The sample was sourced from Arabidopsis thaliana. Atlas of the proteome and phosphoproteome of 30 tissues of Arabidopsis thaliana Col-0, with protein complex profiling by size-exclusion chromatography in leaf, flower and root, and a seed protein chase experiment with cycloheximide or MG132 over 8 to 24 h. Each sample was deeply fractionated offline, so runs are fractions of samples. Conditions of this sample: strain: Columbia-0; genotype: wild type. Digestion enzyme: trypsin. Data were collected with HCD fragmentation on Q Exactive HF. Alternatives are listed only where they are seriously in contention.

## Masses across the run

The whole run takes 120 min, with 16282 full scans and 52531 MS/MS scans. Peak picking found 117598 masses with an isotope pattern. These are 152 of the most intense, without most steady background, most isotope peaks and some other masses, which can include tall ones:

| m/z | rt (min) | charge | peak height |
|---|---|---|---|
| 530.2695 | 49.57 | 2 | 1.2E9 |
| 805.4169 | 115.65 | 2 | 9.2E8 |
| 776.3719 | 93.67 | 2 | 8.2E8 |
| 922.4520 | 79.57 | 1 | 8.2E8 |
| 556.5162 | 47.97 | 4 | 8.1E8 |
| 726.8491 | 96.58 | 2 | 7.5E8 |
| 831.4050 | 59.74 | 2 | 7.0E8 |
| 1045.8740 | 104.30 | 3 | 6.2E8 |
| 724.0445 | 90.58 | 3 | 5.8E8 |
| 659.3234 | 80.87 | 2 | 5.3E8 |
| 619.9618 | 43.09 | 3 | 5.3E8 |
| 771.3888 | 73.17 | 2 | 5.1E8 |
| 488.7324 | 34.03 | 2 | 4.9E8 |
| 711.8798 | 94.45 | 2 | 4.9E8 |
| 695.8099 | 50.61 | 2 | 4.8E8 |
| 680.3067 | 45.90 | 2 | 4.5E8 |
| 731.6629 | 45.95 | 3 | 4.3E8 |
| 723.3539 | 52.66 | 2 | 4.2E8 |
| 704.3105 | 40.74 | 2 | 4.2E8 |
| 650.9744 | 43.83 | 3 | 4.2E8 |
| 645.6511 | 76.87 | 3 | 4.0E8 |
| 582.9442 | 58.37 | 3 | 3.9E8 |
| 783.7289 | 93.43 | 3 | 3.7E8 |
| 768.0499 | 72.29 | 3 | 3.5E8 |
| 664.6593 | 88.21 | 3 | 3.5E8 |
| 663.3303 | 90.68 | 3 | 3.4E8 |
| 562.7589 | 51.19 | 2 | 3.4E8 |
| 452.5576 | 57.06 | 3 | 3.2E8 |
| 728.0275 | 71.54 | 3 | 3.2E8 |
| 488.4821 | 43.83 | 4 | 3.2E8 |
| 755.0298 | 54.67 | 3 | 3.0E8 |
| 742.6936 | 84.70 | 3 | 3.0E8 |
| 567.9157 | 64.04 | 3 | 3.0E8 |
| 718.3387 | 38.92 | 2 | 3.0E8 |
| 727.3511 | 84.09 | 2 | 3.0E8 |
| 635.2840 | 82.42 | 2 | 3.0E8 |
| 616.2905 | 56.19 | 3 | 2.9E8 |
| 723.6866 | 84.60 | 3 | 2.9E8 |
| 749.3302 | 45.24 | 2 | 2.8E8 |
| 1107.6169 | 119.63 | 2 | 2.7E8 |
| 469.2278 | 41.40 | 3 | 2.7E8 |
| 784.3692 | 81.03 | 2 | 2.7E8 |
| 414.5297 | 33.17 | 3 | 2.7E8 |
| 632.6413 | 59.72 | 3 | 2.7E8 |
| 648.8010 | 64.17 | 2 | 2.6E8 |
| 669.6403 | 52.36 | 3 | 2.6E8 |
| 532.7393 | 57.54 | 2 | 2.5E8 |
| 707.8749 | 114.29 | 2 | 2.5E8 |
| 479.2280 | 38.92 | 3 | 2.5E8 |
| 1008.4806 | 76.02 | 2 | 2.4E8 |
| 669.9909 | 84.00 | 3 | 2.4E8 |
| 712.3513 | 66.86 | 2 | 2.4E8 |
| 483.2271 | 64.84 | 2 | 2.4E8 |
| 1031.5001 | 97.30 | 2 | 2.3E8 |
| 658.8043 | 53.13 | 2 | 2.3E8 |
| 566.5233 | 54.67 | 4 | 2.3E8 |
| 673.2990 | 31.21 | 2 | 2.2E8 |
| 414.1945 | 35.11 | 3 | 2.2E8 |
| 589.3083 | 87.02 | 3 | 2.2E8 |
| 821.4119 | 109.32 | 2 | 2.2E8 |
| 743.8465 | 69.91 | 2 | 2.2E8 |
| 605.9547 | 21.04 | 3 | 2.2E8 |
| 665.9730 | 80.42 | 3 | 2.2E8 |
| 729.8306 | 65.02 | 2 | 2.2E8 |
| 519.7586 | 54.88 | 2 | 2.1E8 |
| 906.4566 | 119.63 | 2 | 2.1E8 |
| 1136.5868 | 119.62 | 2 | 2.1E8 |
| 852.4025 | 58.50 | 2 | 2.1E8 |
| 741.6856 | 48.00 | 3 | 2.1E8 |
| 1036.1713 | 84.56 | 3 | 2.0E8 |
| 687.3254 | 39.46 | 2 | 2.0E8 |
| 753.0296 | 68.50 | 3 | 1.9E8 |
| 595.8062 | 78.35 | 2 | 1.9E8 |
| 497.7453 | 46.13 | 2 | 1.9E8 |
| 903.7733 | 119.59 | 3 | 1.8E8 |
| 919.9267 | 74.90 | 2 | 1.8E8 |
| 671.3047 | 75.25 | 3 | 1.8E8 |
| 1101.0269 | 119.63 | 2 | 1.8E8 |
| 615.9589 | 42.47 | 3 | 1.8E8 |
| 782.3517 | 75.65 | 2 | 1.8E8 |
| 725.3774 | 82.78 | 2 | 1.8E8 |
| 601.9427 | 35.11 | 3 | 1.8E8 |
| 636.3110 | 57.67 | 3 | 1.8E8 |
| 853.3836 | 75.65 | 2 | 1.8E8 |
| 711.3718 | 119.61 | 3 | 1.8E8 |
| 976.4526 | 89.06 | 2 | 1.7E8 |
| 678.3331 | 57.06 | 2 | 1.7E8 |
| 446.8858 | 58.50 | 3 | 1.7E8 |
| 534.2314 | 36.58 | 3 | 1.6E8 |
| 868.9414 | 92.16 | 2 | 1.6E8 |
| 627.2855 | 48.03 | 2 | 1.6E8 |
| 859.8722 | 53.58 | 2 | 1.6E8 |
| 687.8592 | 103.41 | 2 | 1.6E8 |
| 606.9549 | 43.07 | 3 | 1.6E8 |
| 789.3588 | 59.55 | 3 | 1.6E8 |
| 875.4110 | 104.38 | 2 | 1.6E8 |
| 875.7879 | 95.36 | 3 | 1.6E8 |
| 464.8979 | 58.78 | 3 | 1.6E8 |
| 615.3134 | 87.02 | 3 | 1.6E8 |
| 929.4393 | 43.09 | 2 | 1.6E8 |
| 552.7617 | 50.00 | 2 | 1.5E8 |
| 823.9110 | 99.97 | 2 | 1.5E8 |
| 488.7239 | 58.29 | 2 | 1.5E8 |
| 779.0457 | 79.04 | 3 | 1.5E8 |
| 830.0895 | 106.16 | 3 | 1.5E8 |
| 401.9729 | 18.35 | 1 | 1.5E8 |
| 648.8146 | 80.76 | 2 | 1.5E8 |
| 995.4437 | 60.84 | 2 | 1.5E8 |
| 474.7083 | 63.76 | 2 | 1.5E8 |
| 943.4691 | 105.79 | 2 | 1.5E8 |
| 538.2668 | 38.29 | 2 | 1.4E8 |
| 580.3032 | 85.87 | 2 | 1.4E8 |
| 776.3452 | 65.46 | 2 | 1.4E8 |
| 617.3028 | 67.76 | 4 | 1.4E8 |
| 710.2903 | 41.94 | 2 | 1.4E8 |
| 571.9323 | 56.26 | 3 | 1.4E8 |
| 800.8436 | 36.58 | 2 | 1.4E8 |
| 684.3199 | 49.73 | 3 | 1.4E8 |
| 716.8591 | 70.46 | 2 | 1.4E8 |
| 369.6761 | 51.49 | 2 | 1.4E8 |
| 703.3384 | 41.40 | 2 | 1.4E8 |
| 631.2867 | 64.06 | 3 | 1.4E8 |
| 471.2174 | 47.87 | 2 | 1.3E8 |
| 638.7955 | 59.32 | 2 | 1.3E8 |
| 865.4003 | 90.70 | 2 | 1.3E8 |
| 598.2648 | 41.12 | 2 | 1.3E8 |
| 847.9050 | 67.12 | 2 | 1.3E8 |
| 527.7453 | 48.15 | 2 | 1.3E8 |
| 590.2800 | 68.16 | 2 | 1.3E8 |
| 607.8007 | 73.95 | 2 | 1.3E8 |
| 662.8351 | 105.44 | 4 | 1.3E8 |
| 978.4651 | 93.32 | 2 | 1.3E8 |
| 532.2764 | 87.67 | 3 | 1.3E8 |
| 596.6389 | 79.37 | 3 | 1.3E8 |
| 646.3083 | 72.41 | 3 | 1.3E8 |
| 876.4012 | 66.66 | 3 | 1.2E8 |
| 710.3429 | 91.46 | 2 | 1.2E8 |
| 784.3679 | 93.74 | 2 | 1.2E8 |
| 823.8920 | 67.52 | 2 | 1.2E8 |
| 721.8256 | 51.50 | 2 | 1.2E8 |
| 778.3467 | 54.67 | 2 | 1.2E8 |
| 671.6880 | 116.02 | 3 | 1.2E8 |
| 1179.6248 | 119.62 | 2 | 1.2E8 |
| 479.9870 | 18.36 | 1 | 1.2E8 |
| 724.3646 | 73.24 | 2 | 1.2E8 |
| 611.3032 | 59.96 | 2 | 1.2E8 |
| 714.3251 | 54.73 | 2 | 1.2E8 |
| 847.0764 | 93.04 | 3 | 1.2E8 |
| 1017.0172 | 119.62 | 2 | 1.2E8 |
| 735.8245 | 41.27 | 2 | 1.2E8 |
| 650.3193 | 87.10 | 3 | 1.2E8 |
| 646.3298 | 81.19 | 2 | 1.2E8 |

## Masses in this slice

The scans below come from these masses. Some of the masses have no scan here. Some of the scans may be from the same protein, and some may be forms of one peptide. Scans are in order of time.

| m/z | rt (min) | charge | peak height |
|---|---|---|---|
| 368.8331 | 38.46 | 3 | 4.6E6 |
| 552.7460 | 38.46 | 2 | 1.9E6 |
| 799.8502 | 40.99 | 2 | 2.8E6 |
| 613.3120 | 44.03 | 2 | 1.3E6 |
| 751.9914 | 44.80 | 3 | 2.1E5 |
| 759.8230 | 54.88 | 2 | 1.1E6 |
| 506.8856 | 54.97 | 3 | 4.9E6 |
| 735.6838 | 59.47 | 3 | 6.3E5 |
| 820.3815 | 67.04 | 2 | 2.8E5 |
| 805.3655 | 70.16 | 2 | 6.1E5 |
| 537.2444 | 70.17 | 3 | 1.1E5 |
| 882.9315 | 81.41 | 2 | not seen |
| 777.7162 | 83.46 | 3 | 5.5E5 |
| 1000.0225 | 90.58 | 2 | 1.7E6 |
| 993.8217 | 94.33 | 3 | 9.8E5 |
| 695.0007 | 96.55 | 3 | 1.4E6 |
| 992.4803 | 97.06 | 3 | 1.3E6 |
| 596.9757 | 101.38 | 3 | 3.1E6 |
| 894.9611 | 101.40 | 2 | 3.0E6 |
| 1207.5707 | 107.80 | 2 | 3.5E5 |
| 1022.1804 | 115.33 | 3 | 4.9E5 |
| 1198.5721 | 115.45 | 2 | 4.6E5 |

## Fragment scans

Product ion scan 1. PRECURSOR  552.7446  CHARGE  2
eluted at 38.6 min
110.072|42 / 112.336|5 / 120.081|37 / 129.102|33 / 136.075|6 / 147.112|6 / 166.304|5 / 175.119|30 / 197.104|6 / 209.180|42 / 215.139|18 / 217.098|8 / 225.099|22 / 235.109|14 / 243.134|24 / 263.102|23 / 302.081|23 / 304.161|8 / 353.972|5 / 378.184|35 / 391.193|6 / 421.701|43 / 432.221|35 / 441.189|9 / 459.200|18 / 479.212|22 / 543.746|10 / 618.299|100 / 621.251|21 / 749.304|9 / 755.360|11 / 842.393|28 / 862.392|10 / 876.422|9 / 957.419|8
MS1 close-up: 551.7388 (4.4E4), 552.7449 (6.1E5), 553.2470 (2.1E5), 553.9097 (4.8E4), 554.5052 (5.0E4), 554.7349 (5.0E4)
Plausible peptides:
* FDSHWQER | 99%
Protein: Serrate RNA effector molecule (SE, Q9ZVD0)
Fragment ions: 110.072 (Imm-H); 120.081 (Imm-F); 175.119 (y1); 197.104 (int. SH-CO); 225.099 (int. SH); 235.109 (a2); 263.102 (b2); 304.161 (y2); 378.184 (y5^2); 421.701 (y6^2); 432.221 (y3); 479.212 (y7^2); 543.746 (precursor-H2O^2); 618.299 (y4); 755.360 (y5); 842.393 (y6); 957.419 (y7)

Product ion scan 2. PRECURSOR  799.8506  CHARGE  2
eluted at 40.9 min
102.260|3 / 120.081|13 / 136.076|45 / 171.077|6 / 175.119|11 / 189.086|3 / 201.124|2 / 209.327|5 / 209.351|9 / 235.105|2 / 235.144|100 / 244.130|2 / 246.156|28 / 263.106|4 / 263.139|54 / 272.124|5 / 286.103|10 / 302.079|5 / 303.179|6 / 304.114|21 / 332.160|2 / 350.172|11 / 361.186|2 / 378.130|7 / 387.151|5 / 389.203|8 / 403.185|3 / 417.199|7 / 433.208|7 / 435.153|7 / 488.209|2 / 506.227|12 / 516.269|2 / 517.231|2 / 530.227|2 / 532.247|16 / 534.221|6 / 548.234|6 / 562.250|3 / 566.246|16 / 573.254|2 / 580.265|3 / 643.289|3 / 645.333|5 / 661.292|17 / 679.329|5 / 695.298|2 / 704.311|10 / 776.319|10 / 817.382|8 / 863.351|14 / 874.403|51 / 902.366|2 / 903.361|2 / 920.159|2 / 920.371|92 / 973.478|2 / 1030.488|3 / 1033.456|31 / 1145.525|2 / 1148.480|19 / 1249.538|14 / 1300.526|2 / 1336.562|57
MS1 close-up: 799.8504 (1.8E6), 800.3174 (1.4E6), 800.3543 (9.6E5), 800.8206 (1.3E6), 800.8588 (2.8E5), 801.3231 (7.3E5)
Plausible peptides:
* YVSTDIGSDEGNDAR | 99%
Protein: Transducin/WD40 repeat-like superfamily protein (At3g45620, F4J6P6)
Fragment ions: 136.076 (Imm-Y); 171.077 (int. ST-H2O); 175.119 (y1); 189.086 (int. ST); 235.144 (a2); 246.156 (y2); 263.139 (b2); 286.103 (int. STD-H2O); 304.114 (int. STD); 332.160 (b3-H2O); 350.172 (b3); 361.186 (y3); 403.185 (int. VSTD); 417.199 (int. STDI); 433.208 (b4-H2O); 517.231 (y10^2); 532.247 (y5); 548.234 (b5-H2O); 566.246 (b5); 661.292 (y6); 679.329 (b6); 776.319 (y7); 863.351 (y8); 902.366 (y9-H2O); 920.371 (y9); 1033.456 (y10); 1148.480 (y11); 1249.538 (y12); 1336.562 (y13)

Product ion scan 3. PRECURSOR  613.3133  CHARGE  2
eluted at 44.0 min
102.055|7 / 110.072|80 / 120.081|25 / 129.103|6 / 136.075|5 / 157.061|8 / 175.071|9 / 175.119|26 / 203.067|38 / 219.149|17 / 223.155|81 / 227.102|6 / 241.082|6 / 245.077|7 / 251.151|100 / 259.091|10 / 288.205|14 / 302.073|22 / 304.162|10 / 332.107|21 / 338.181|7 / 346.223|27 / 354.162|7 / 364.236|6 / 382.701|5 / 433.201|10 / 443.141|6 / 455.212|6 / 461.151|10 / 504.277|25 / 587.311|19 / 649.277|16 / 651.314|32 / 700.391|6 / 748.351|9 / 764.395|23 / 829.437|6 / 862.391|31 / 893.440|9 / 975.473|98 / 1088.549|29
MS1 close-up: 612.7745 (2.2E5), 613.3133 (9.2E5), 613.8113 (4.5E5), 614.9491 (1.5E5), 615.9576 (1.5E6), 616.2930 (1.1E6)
Plausible peptides:
* HLLNVTDEER | 99%
Protein: Presequence protease 2, chloroplastic/mitochondrial (PREP2, Q8VY06)
Fragment ions: 102.055 (Imm-E); 110.072 (Imm-H); 175.119 (y1); 223.155 (a2); 241.082 (int. EE-H2O); 245.077 (int. DE); 251.151 (b2); 259.091 (int. EE); 304.162 (y2); 346.223 (b3-H2O); 364.236 (b3); 433.201 (y3); 649.277 (y5); 748.351 (y6); 862.391 (y7); 975.473 (y8); 1088.549 (y9)

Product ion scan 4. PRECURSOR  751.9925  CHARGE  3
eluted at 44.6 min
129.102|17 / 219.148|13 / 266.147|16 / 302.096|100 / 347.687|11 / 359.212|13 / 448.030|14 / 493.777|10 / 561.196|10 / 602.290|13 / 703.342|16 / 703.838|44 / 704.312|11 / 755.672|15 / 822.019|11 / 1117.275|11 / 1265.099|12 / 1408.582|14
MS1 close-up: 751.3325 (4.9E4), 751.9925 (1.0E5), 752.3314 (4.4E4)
Plausible peptides: no peptide assigned

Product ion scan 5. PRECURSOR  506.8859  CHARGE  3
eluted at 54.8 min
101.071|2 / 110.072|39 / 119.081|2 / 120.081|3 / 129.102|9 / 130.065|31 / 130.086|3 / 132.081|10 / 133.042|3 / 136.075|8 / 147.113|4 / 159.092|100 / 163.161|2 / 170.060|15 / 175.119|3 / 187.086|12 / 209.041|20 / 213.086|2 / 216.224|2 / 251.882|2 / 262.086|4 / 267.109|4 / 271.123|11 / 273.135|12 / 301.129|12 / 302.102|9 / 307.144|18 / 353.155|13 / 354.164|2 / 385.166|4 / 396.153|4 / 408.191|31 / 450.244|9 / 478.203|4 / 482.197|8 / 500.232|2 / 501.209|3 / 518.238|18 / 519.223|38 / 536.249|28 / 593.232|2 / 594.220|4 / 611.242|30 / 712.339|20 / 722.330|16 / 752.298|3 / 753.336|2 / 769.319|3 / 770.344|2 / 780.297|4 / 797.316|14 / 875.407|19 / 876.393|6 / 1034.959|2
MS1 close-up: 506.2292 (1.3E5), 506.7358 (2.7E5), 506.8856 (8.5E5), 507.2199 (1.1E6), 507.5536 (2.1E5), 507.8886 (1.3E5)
Plausible peptides:
* TNHEEWWQTC[Carbamidomethyl]K | 99%
Protein: Outer envelope protein 64, mitochondrial (OM64, F4KCL7)
Fragment ions: 101.071 (Imm-Q); 110.072 (Imm-H); 129.102 (y1-H2O); 130.086 (y1-NH3); 133.042 (Imm-C(cam)); 147.113 (y1); 159.092 (Imm-W); 262.086 (int. TC[Carbamidomethyl]); 267.109 (int. HE); 307.144 (y2); 353.155 (b3); 396.153 (int. HEE); 408.191 (y3); 482.197 (b4); 501.209 (precursor-NH3^3); 518.238 (y4-H2O); 519.223 (y7^2); 536.249 (y4); 593.232 (b5-H2O); 594.220 (b5-NH3); 611.242 (b5); 722.330 (y5); 780.297 (b6-NH3); 797.316 (b6)

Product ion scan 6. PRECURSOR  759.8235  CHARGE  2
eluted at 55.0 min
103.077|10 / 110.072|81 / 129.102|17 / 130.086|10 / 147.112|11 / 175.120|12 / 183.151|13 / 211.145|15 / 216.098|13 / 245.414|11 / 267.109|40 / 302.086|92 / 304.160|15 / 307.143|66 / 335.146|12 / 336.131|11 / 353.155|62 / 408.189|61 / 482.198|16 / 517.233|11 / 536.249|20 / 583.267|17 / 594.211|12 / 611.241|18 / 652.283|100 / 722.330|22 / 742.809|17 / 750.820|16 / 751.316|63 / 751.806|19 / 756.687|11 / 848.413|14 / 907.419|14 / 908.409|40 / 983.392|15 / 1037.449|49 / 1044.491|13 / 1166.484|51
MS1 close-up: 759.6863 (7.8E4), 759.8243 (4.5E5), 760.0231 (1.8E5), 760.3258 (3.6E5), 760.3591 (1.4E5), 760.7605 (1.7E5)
Same neutral mass as scan 5, in a different charge state and at about the same time. Shared peaks include that scan's b3, b4, b5, y1, y2, y3, y4 and y5.
Plausible peptides:
* TNHEEWWQTC[Carbamidomethyl]K | 99%
Protein: Outer envelope protein 64, mitochondrial (OM64, F4KCL7)
Fragment ions: 110.072 (Imm-H); 129.102 (y1-H2O); 130.086 (y1-NH3); 147.112 (y1); 216.098 (b2); 267.109 (int. HE); 307.143 (y2); 335.146 (b3-H2O); 336.131 (b3-NH3); 353.155 (b3); 408.189 (y3); 482.198 (b4); 536.249 (y4); 594.211 (b5-NH3); 611.241 (b5); 652.283 (y9^2); 722.330 (y5); 750.820 (precursor-H2O^2); 751.316 (precursor-NH3^2); 908.409 (y6); 983.392 (b7); 1037.449 (y7); 1166.484 (y8)

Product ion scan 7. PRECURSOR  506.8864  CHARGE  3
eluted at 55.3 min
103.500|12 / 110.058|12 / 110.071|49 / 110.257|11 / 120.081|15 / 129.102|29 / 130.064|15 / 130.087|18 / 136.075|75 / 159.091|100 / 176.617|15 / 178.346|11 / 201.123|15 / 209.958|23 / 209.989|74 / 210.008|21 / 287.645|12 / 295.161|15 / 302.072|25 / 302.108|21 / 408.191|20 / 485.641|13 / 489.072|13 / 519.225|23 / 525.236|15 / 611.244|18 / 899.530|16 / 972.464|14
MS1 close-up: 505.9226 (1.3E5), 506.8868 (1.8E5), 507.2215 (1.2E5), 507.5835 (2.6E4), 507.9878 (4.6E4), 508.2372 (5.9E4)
The same precursor as scan 5. Shared peaks include scan 5's b5, y3 and y7^2.
Plausible peptides:
* TNHEEWWQTC[Carbamidomethyl]K | 90%
Protein: Outer envelope protein 64, mitochondrial (OM64, F4KCL7)
Fragment ions: 110.071 (Imm-H); 129.102 (y1-H2O); 130.087 (y1-NH3); 159.091 (Imm-W); 408.191 (y3); 519.225 (y7^2); 611.244 (b5)

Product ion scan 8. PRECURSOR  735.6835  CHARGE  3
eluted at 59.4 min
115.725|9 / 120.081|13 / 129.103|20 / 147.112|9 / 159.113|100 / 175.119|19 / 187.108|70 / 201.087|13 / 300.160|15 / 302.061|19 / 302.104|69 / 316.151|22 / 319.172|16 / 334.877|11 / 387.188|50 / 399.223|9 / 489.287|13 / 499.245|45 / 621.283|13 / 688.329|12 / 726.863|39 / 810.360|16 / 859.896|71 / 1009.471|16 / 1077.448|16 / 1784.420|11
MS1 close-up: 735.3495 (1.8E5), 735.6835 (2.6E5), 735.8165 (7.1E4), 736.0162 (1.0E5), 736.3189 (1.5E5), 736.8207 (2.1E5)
Plausible peptides:
* SVEAVVEDAKVDNGEEVDSGR picked at isotope +1 | 90%
Protein: Protein PHOX1 (PHOX1, F4IRM4)
Fragment ions: 159.113 (a2); 175.119 (y1); 187.108 (b2); 201.087 (int. EA); 316.151 (b3); 319.172 (y3); 387.188 (b4); 399.223 (int. VEAV); 688.329 (y13^2); 810.360 (y15^2); 859.896 (y16^2); 1009.471 (y19^2); 1077.448 (y10)

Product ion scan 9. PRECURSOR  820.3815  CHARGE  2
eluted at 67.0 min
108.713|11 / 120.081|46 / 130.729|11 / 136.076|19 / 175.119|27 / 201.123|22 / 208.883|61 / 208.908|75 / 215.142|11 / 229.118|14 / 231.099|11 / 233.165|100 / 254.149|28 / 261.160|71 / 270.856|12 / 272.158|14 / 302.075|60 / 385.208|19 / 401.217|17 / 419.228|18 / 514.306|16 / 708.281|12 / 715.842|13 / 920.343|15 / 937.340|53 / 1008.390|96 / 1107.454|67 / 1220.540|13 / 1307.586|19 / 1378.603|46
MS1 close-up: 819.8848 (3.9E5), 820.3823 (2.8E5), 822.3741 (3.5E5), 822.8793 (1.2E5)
Plausible peptides:
* FIASLVANDDESSDR picked at isotope +1 | 99%
Protein: Transducin/WD40 repeat-like superfamily protein (At3g45620, F4J6P6)
Fragment ions: 120.081 (Imm-F); 175.119 (y1); 201.123 (int. SL); 233.165 (a2); 254.149 (int. IAS-H2O); 261.160 (b2); 272.158 (int. IAS); 401.217 (b4-H2O); 419.228 (b4); 514.306 (b5-H2O); 708.281 (y6); 937.340 (y8); 1008.390 (y9); 1107.454 (y10); 1220.540 (y11); 1307.586 (y12); 1378.603 (y13)

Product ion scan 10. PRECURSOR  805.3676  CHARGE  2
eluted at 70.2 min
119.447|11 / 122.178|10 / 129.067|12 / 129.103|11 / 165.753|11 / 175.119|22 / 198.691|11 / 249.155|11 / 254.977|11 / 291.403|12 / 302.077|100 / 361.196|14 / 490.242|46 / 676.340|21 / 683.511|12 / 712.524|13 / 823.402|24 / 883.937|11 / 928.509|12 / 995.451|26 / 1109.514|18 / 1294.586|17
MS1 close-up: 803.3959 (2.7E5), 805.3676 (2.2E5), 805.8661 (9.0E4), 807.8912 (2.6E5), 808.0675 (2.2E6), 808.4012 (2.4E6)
Plausible peptides:
* VSEGQNGDFSVEWR | 99%
Protein: F-box protein AFR (AFR, Q8LAW2)
Fragment ions: 175.119 (y1); 361.196 (y2); 490.242 (y3); 676.340 (y5); 823.402 (y6); 995.451 (y8); 1109.514 (y9); 1294.586 (y11)

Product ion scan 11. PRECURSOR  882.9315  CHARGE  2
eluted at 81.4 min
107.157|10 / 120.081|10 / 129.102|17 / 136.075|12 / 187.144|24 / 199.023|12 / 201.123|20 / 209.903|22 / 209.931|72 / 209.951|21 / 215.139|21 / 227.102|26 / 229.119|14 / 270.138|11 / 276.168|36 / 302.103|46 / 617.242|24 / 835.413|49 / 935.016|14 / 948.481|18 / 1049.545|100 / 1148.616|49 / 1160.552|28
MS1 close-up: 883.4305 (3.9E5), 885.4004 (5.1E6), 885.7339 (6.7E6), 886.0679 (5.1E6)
Plausible peptides:
* DSEGDLVTITTTDELR | 90%
Protein: Protein PHOX1 (PHOX1, F4IRM4)
Fragment ions: 617.242 (b6); 835.413 (y7); 948.481 (y8); 1049.545 (y9); 1148.616 (y10)

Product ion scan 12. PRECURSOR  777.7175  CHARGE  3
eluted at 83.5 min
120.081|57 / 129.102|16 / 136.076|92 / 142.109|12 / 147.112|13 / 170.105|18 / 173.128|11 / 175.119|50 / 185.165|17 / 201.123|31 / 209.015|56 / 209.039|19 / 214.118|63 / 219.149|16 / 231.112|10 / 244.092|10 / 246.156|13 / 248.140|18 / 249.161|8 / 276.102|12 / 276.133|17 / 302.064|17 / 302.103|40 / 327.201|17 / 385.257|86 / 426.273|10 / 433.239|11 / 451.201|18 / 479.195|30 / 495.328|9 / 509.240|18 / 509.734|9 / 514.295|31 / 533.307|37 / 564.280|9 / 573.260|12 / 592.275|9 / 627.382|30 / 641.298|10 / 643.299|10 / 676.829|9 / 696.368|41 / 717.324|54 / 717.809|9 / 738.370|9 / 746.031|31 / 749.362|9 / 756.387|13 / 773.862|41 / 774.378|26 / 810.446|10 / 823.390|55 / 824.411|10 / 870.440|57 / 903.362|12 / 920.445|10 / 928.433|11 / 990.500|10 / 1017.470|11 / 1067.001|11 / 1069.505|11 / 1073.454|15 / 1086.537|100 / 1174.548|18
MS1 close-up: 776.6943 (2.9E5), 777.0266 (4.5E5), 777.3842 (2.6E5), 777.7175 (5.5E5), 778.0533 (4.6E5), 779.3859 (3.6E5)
Plausible peptides:
* EREIDLNM[Oxidation]QVSENELEPLR picked at isotope +1 | 99%
Protein: TATA-binding protein-associated factor BTAF1 (BTAF1, B5BT18)
Fragment ions: 175.119 (y1); 385.257 (y3); 509.240 (b8^2); 514.295 (y4); 573.260 (b9^2); 627.382 (y5); 643.299 (b5); 738.370 (b6-H2O); 756.387 (b6); 870.440 (b7); 1017.470 (b8); 1069.505 (y9-NH3); 1086.537 (y9)

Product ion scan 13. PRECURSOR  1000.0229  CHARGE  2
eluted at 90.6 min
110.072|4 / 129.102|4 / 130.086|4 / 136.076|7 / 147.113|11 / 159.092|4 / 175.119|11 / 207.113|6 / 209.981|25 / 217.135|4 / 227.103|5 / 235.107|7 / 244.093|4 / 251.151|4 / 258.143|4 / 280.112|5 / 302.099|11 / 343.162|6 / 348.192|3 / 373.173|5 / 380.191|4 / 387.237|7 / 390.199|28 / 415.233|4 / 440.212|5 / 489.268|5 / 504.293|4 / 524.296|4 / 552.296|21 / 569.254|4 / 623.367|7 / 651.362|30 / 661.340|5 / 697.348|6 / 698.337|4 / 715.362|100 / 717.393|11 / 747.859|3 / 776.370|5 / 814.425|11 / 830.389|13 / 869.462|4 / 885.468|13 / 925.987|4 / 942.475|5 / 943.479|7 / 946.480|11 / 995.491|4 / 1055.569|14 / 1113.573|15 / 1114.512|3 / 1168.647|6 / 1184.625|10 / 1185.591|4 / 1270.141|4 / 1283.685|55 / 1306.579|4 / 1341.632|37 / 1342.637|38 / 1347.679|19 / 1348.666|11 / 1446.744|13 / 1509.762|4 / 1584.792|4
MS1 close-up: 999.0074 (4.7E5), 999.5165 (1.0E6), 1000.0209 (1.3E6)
Plausible peptides:
* FPGLHVYAGIIDPEVNEK picked at isotope +1 | 99%
Protein: Uracil phosphoribosyltransferase, chloroplastic (UPP, Q9M336)
Fragment ions: 110.072 (Imm-H); 129.102 (y1-H2O); 130.086 (y1-NH3); 136.076 (Imm-Y); 147.113 (y1); 207.113 (int. YA-CO); 217.135 (a2); 227.103 (int. PE); 235.107 (int. YA); 244.093 (int. NE); 251.151 (int. LH); 258.143 (y2-H2O); 343.162 (int. EVN); 373.173 (y3-NH3); 387.237 (a4); 390.199 (y3); 415.233 (b4); 440.212 (int. PEVN); 489.268 (y4); 504.293 (int. PGLHV); 524.296 (a5); 552.296 (b5); 569.254 (int. PEVNE); 623.367 (a6); 651.362 (b6); 697.348 (y6-H2O); 698.337 (y6-NH3); 715.362 (y6); 814.425 (b7); 830.389 (y7); 885.468 (b8); 925.987 (y17^2); 942.475 (b9); 943.479 (y8); 1055.569 (b10); 1113.573 (y10); 1168.647 (b11); 1184.625 (y11); 1283.685 (b12); 1347.679 (y12); 1446.744 (y13); 1509.762 (b14)

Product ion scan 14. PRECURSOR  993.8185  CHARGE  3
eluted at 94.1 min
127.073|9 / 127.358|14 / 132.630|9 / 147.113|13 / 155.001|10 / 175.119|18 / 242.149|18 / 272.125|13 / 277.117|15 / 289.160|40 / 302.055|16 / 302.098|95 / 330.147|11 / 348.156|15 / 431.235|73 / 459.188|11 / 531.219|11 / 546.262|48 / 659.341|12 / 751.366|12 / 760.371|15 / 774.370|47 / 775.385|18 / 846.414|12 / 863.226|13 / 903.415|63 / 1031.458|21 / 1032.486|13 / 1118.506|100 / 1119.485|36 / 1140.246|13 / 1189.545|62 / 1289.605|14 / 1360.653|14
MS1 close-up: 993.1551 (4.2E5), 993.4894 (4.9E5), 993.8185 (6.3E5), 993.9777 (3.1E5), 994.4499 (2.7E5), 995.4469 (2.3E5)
Plausible peptides:
* EFAEAIDSVSDKGVAVAVASQEDIDAANR picked at isotope +2 | 90%
Protein: Presequence protease 2, chloroplastic/mitochondrial (PREP2, Q8VY06)
Fragment ions: 175.119 (y1); 242.149 (int. AVA); 272.125 (int. AEA); 277.117 (b2); 289.160 (y2); 330.147 (b3-H2O); 348.156 (b3); 431.235 (y4); 459.188 (b4-H2O); 546.262 (y5); 659.341 (y6); 751.366 (b15-H2O^2); 760.371 (b15^2); 774.370 (y7); 903.415 (y8); 1031.458 (y9); 1118.506 (y10); 1189.545 (y11)

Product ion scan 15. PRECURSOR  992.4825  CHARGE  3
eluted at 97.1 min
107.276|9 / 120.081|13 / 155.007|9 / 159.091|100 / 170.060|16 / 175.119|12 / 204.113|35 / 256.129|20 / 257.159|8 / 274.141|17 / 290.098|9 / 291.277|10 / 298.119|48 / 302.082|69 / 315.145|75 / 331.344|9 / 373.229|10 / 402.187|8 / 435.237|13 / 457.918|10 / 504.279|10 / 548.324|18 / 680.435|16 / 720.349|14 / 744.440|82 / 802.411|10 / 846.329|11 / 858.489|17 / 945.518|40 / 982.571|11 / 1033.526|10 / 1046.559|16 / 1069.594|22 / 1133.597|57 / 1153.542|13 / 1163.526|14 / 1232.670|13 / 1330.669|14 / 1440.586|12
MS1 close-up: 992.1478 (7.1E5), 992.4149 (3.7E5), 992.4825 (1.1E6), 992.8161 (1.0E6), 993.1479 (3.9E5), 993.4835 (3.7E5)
Plausible peptides:
* WQSDVDDPHTFVDLSVSTSNPVLLM[Oxidation]R picked at isotope +1 | 90%
Protein: Beta-galactosidase (AN1_LOCUS14300, A0A654FBC0)
Fragment ions: 120.081 (Imm-F); 159.091 (Imm-W); 175.119 (y1); 256.129 (int. SVS-H2O); 274.141 (int. SVS); 298.119 (b2-NH3); 315.145 (b2); 435.237 (y3); 548.324 (y4); 744.440 (y6); 846.329 (b7); 858.489 (y7); 945.518 (y8); 982.571 (y9-CH4SO); 1046.559 (y9); 1069.594 (y10-CH4SO); 1133.597 (y10); 1232.670 (y11); 1330.669 (y24^2)

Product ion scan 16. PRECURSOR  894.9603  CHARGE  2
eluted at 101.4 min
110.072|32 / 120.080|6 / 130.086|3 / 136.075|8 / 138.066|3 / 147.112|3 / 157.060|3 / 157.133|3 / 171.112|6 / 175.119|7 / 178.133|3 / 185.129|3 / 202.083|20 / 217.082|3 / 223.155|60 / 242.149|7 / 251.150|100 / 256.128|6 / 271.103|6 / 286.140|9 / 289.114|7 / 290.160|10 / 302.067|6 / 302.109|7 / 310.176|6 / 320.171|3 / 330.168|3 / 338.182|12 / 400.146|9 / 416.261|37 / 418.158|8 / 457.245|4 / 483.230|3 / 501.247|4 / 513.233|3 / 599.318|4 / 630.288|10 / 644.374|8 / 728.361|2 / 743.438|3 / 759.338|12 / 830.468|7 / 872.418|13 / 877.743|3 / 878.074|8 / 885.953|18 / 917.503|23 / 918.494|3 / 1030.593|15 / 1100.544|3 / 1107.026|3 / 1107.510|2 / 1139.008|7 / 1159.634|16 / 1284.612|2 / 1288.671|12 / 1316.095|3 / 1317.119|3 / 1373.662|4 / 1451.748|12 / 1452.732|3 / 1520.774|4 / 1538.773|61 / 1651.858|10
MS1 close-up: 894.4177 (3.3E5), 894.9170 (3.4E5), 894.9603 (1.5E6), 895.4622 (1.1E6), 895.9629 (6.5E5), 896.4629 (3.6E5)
Plausible peptides:
* HLSYEEISSVIDGALR | 99%
Protein: U-box domain-containing protein 4 (PUB4, O22193)
Fragment ions: 110.072 (Imm-H); 136.075 (Imm-Y); 157.133 (int. AL-CO); 175.119 (y1); 185.129 (int. AL); 223.155 (a2); 242.149 (int. GAL); 251.150 (b2); 286.140 (int. IDG); 320.171 (b3-H2O); 330.168 (int. EIS); 338.182 (b3); 416.261 (y4); 483.230 (b4-H2O); 501.247 (b4); 630.288 (b5); 644.374 (y6); 743.438 (y7); 759.338 (b6); 830.468 (y8); 872.418 (b7); 885.953 (precursor-H2O^2); 917.503 (y9); 1030.593 (y10); 1159.634 (y11); 1288.671 (y12); 1373.662 (b12); 1451.748 (y13); 1520.774 (y14-H2O); 1538.773 (y14); 1651.858 (y15)

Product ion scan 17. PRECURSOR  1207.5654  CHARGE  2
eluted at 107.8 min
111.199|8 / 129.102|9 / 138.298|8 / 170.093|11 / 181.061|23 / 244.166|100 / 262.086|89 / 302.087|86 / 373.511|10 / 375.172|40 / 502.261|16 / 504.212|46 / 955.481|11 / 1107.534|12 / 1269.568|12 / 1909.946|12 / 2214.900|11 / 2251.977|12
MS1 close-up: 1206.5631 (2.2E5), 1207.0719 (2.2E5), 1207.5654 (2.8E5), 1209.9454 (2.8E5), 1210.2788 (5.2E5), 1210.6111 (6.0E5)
Plausible peptides:
* NM[Oxidation]IEPWLN[Deamidated]GSFGPNGFLYDPK picked at isotope +1 | 85%
Protein: glucan endo-1,3-beta-D-glucosidase (At5g15870, Q9LFT3)
Fragment ions: 129.102 (y1-H2O); 244.166 (y2); 262.086 (b2); 375.172 (b3); 504.212 (b4); 1107.534 (y10); 1909.946 (y17)

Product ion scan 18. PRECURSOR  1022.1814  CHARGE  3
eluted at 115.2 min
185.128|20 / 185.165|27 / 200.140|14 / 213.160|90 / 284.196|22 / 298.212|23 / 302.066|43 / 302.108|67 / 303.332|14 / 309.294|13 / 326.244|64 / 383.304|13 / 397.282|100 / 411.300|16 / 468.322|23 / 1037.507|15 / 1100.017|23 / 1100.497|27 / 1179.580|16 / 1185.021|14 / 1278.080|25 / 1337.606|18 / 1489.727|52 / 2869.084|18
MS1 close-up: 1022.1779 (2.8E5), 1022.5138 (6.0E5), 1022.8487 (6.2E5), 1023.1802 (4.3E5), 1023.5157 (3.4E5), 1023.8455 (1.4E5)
Plausible peptides:
* IVLAIADGLGSC[Carbamidomethyl]PITM[Oxidation]VLDDDDDNFLKK | 60%
Protein: hypothetical protein (At2g44310, A0A178VQV6), if the peptide is right
Fragment ions: 185.128 (int. LA); 185.165 (a2); 213.160 (b2); 284.196 (int. VLA); 298.212 (int. LAI); 326.244 (b3); 397.282 (b4); 1100.017 (y19^2); 1278.080 (y23^2); 1337.606 (y11)

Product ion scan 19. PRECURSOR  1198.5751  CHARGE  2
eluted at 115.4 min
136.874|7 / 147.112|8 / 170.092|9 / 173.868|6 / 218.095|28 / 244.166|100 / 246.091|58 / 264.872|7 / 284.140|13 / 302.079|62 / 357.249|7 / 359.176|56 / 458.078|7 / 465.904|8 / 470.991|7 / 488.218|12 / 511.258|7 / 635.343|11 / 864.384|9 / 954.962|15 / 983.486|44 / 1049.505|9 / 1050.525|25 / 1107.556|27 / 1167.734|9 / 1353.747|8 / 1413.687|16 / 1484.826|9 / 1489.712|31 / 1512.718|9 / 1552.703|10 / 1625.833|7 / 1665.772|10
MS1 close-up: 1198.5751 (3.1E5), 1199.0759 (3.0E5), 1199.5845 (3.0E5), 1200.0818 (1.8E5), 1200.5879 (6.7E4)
Plausible peptides:
* NMIEPWLNGSFGPNGFLYDPK | 90%
Protein: glucan endo-1,3-beta-D-glucosidase (At5g15870, Q9LFT3)
Fragment ions: 147.112 (y1); 218.095 (a2); 244.166 (y2); 246.091 (b2); 284.140 (int. PW); 359.176 (b3); 488.218 (b4); 635.343 (y5); 954.962 (y17^2); 1050.525 (y9); 1107.556 (y10); 1512.718 (y14)

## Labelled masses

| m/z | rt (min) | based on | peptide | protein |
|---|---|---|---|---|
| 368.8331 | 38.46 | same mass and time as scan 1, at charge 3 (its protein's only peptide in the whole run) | FDSHWQER | SE (rests on one peptide) |
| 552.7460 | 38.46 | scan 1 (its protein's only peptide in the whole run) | FDSHWQER | SE (rests on one peptide) |
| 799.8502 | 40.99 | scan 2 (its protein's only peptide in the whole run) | YVSTDIGSDEGNDAR | Transducin/WD40 repeat-like superfamily protein (F4J6P6) (rests on one peptide) |
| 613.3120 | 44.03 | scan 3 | HLLNVTDEER | PREP2 |
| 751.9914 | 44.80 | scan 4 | unknown | - |
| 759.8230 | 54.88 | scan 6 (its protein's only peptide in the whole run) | TNHEEWWQTC[Carbamidomethyl]K | OM64 (rests on one peptide) |
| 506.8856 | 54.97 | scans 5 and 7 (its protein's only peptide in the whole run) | TNHEEWWQTC[Carbamidomethyl]K | OM64 (rests on one peptide) |
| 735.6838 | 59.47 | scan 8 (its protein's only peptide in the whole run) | SVEAVVEDAKVDNGEEVDSGR picked at isotope +1 | PHOX1 (rests on one peptide) |
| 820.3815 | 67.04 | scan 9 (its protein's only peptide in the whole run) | FIASLVANDDESSDR picked at isotope +1 | Transducin/WD40 repeat-like superfamily protein (F4J6P6) (rests on one peptide) |
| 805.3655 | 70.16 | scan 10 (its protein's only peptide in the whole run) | VSEGQNGDFSVEWR | AFR (rests on one peptide) |
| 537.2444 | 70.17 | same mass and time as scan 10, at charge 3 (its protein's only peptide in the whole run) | VSEGQNGDFSVEWR | AFR (rests on one peptide) |
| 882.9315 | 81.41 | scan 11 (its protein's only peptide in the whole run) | DSEGDLVTITTTDELR | PHOX1 (rests on one peptide) |
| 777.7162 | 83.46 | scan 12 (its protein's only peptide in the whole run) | EREIDLNM[Oxidation]QVSENELEPLR picked at isotope +1 | BTAF1 (rests on one peptide) |
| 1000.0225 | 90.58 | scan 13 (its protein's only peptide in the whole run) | FPGLHVYAGIIDPEVNEK picked at isotope +1 | UPP (rests on one peptide) |
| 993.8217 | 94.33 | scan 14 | EFAEAIDSVSDKGVAVAVASQEDIDAANR picked at isotope +2 | PREP2 |
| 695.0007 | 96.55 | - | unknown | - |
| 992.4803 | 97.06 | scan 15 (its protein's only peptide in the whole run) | WQSDVDDPHTFVDLSVSTSNPVLLM[Oxidation]R picked at isotope +1 | Beta-galactosidase (A0A654FBC0) (rests on one peptide) |
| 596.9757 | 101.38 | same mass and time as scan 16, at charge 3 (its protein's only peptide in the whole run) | HLSYEEISSVIDGALR | PUB4 (rests on one peptide) |
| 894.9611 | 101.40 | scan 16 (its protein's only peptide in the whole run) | HLSYEEISSVIDGALR | PUB4 (rests on one peptide) |
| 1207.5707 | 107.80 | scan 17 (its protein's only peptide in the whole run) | NM[Oxidation]IEPWLN[Deamidated]GSFGPNGFLYDPK picked at isotope +1 | glucan endo-1,3-beta-D-glucosidase (Q9LFT3) (rests on one peptide) |
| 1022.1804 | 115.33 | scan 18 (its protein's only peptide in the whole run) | IVLAIADGLGSC[Carbamidomethyl]PITM[Oxidation]VLDDDDDNFLKK (uncertain) | hypothetical protein (A0A178VQV6), if the peptide is right (rests on one peptide) |
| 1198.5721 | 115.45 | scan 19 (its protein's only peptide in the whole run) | NMIEPWLNGSFGPNGFLYDPK | glucan endo-1,3-beta-D-glucosidase (Q9LFT3) (rests on one peptide) |

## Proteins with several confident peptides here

- Scans 2 and 9: 2 peptides of Transducin/WD40 repeat-like superfamily protein (At3g45620, F4J6P6). These scans cover residues 481-510 of its 515 residues.
- Scans 3 and 14: 2 peptides of Presequence protease 2, chloroplastic/mitochondrial (PREP2, Q8VY06). These scans cover residues 1013-1022 and 1039-1067 of its 1080 residues.
- Scans 8 and 11: 2 peptides of Protein PHOX1 (PHOX1, F4IRM4). These scans cover residues 227-247 and 325-340 of its 745 residues.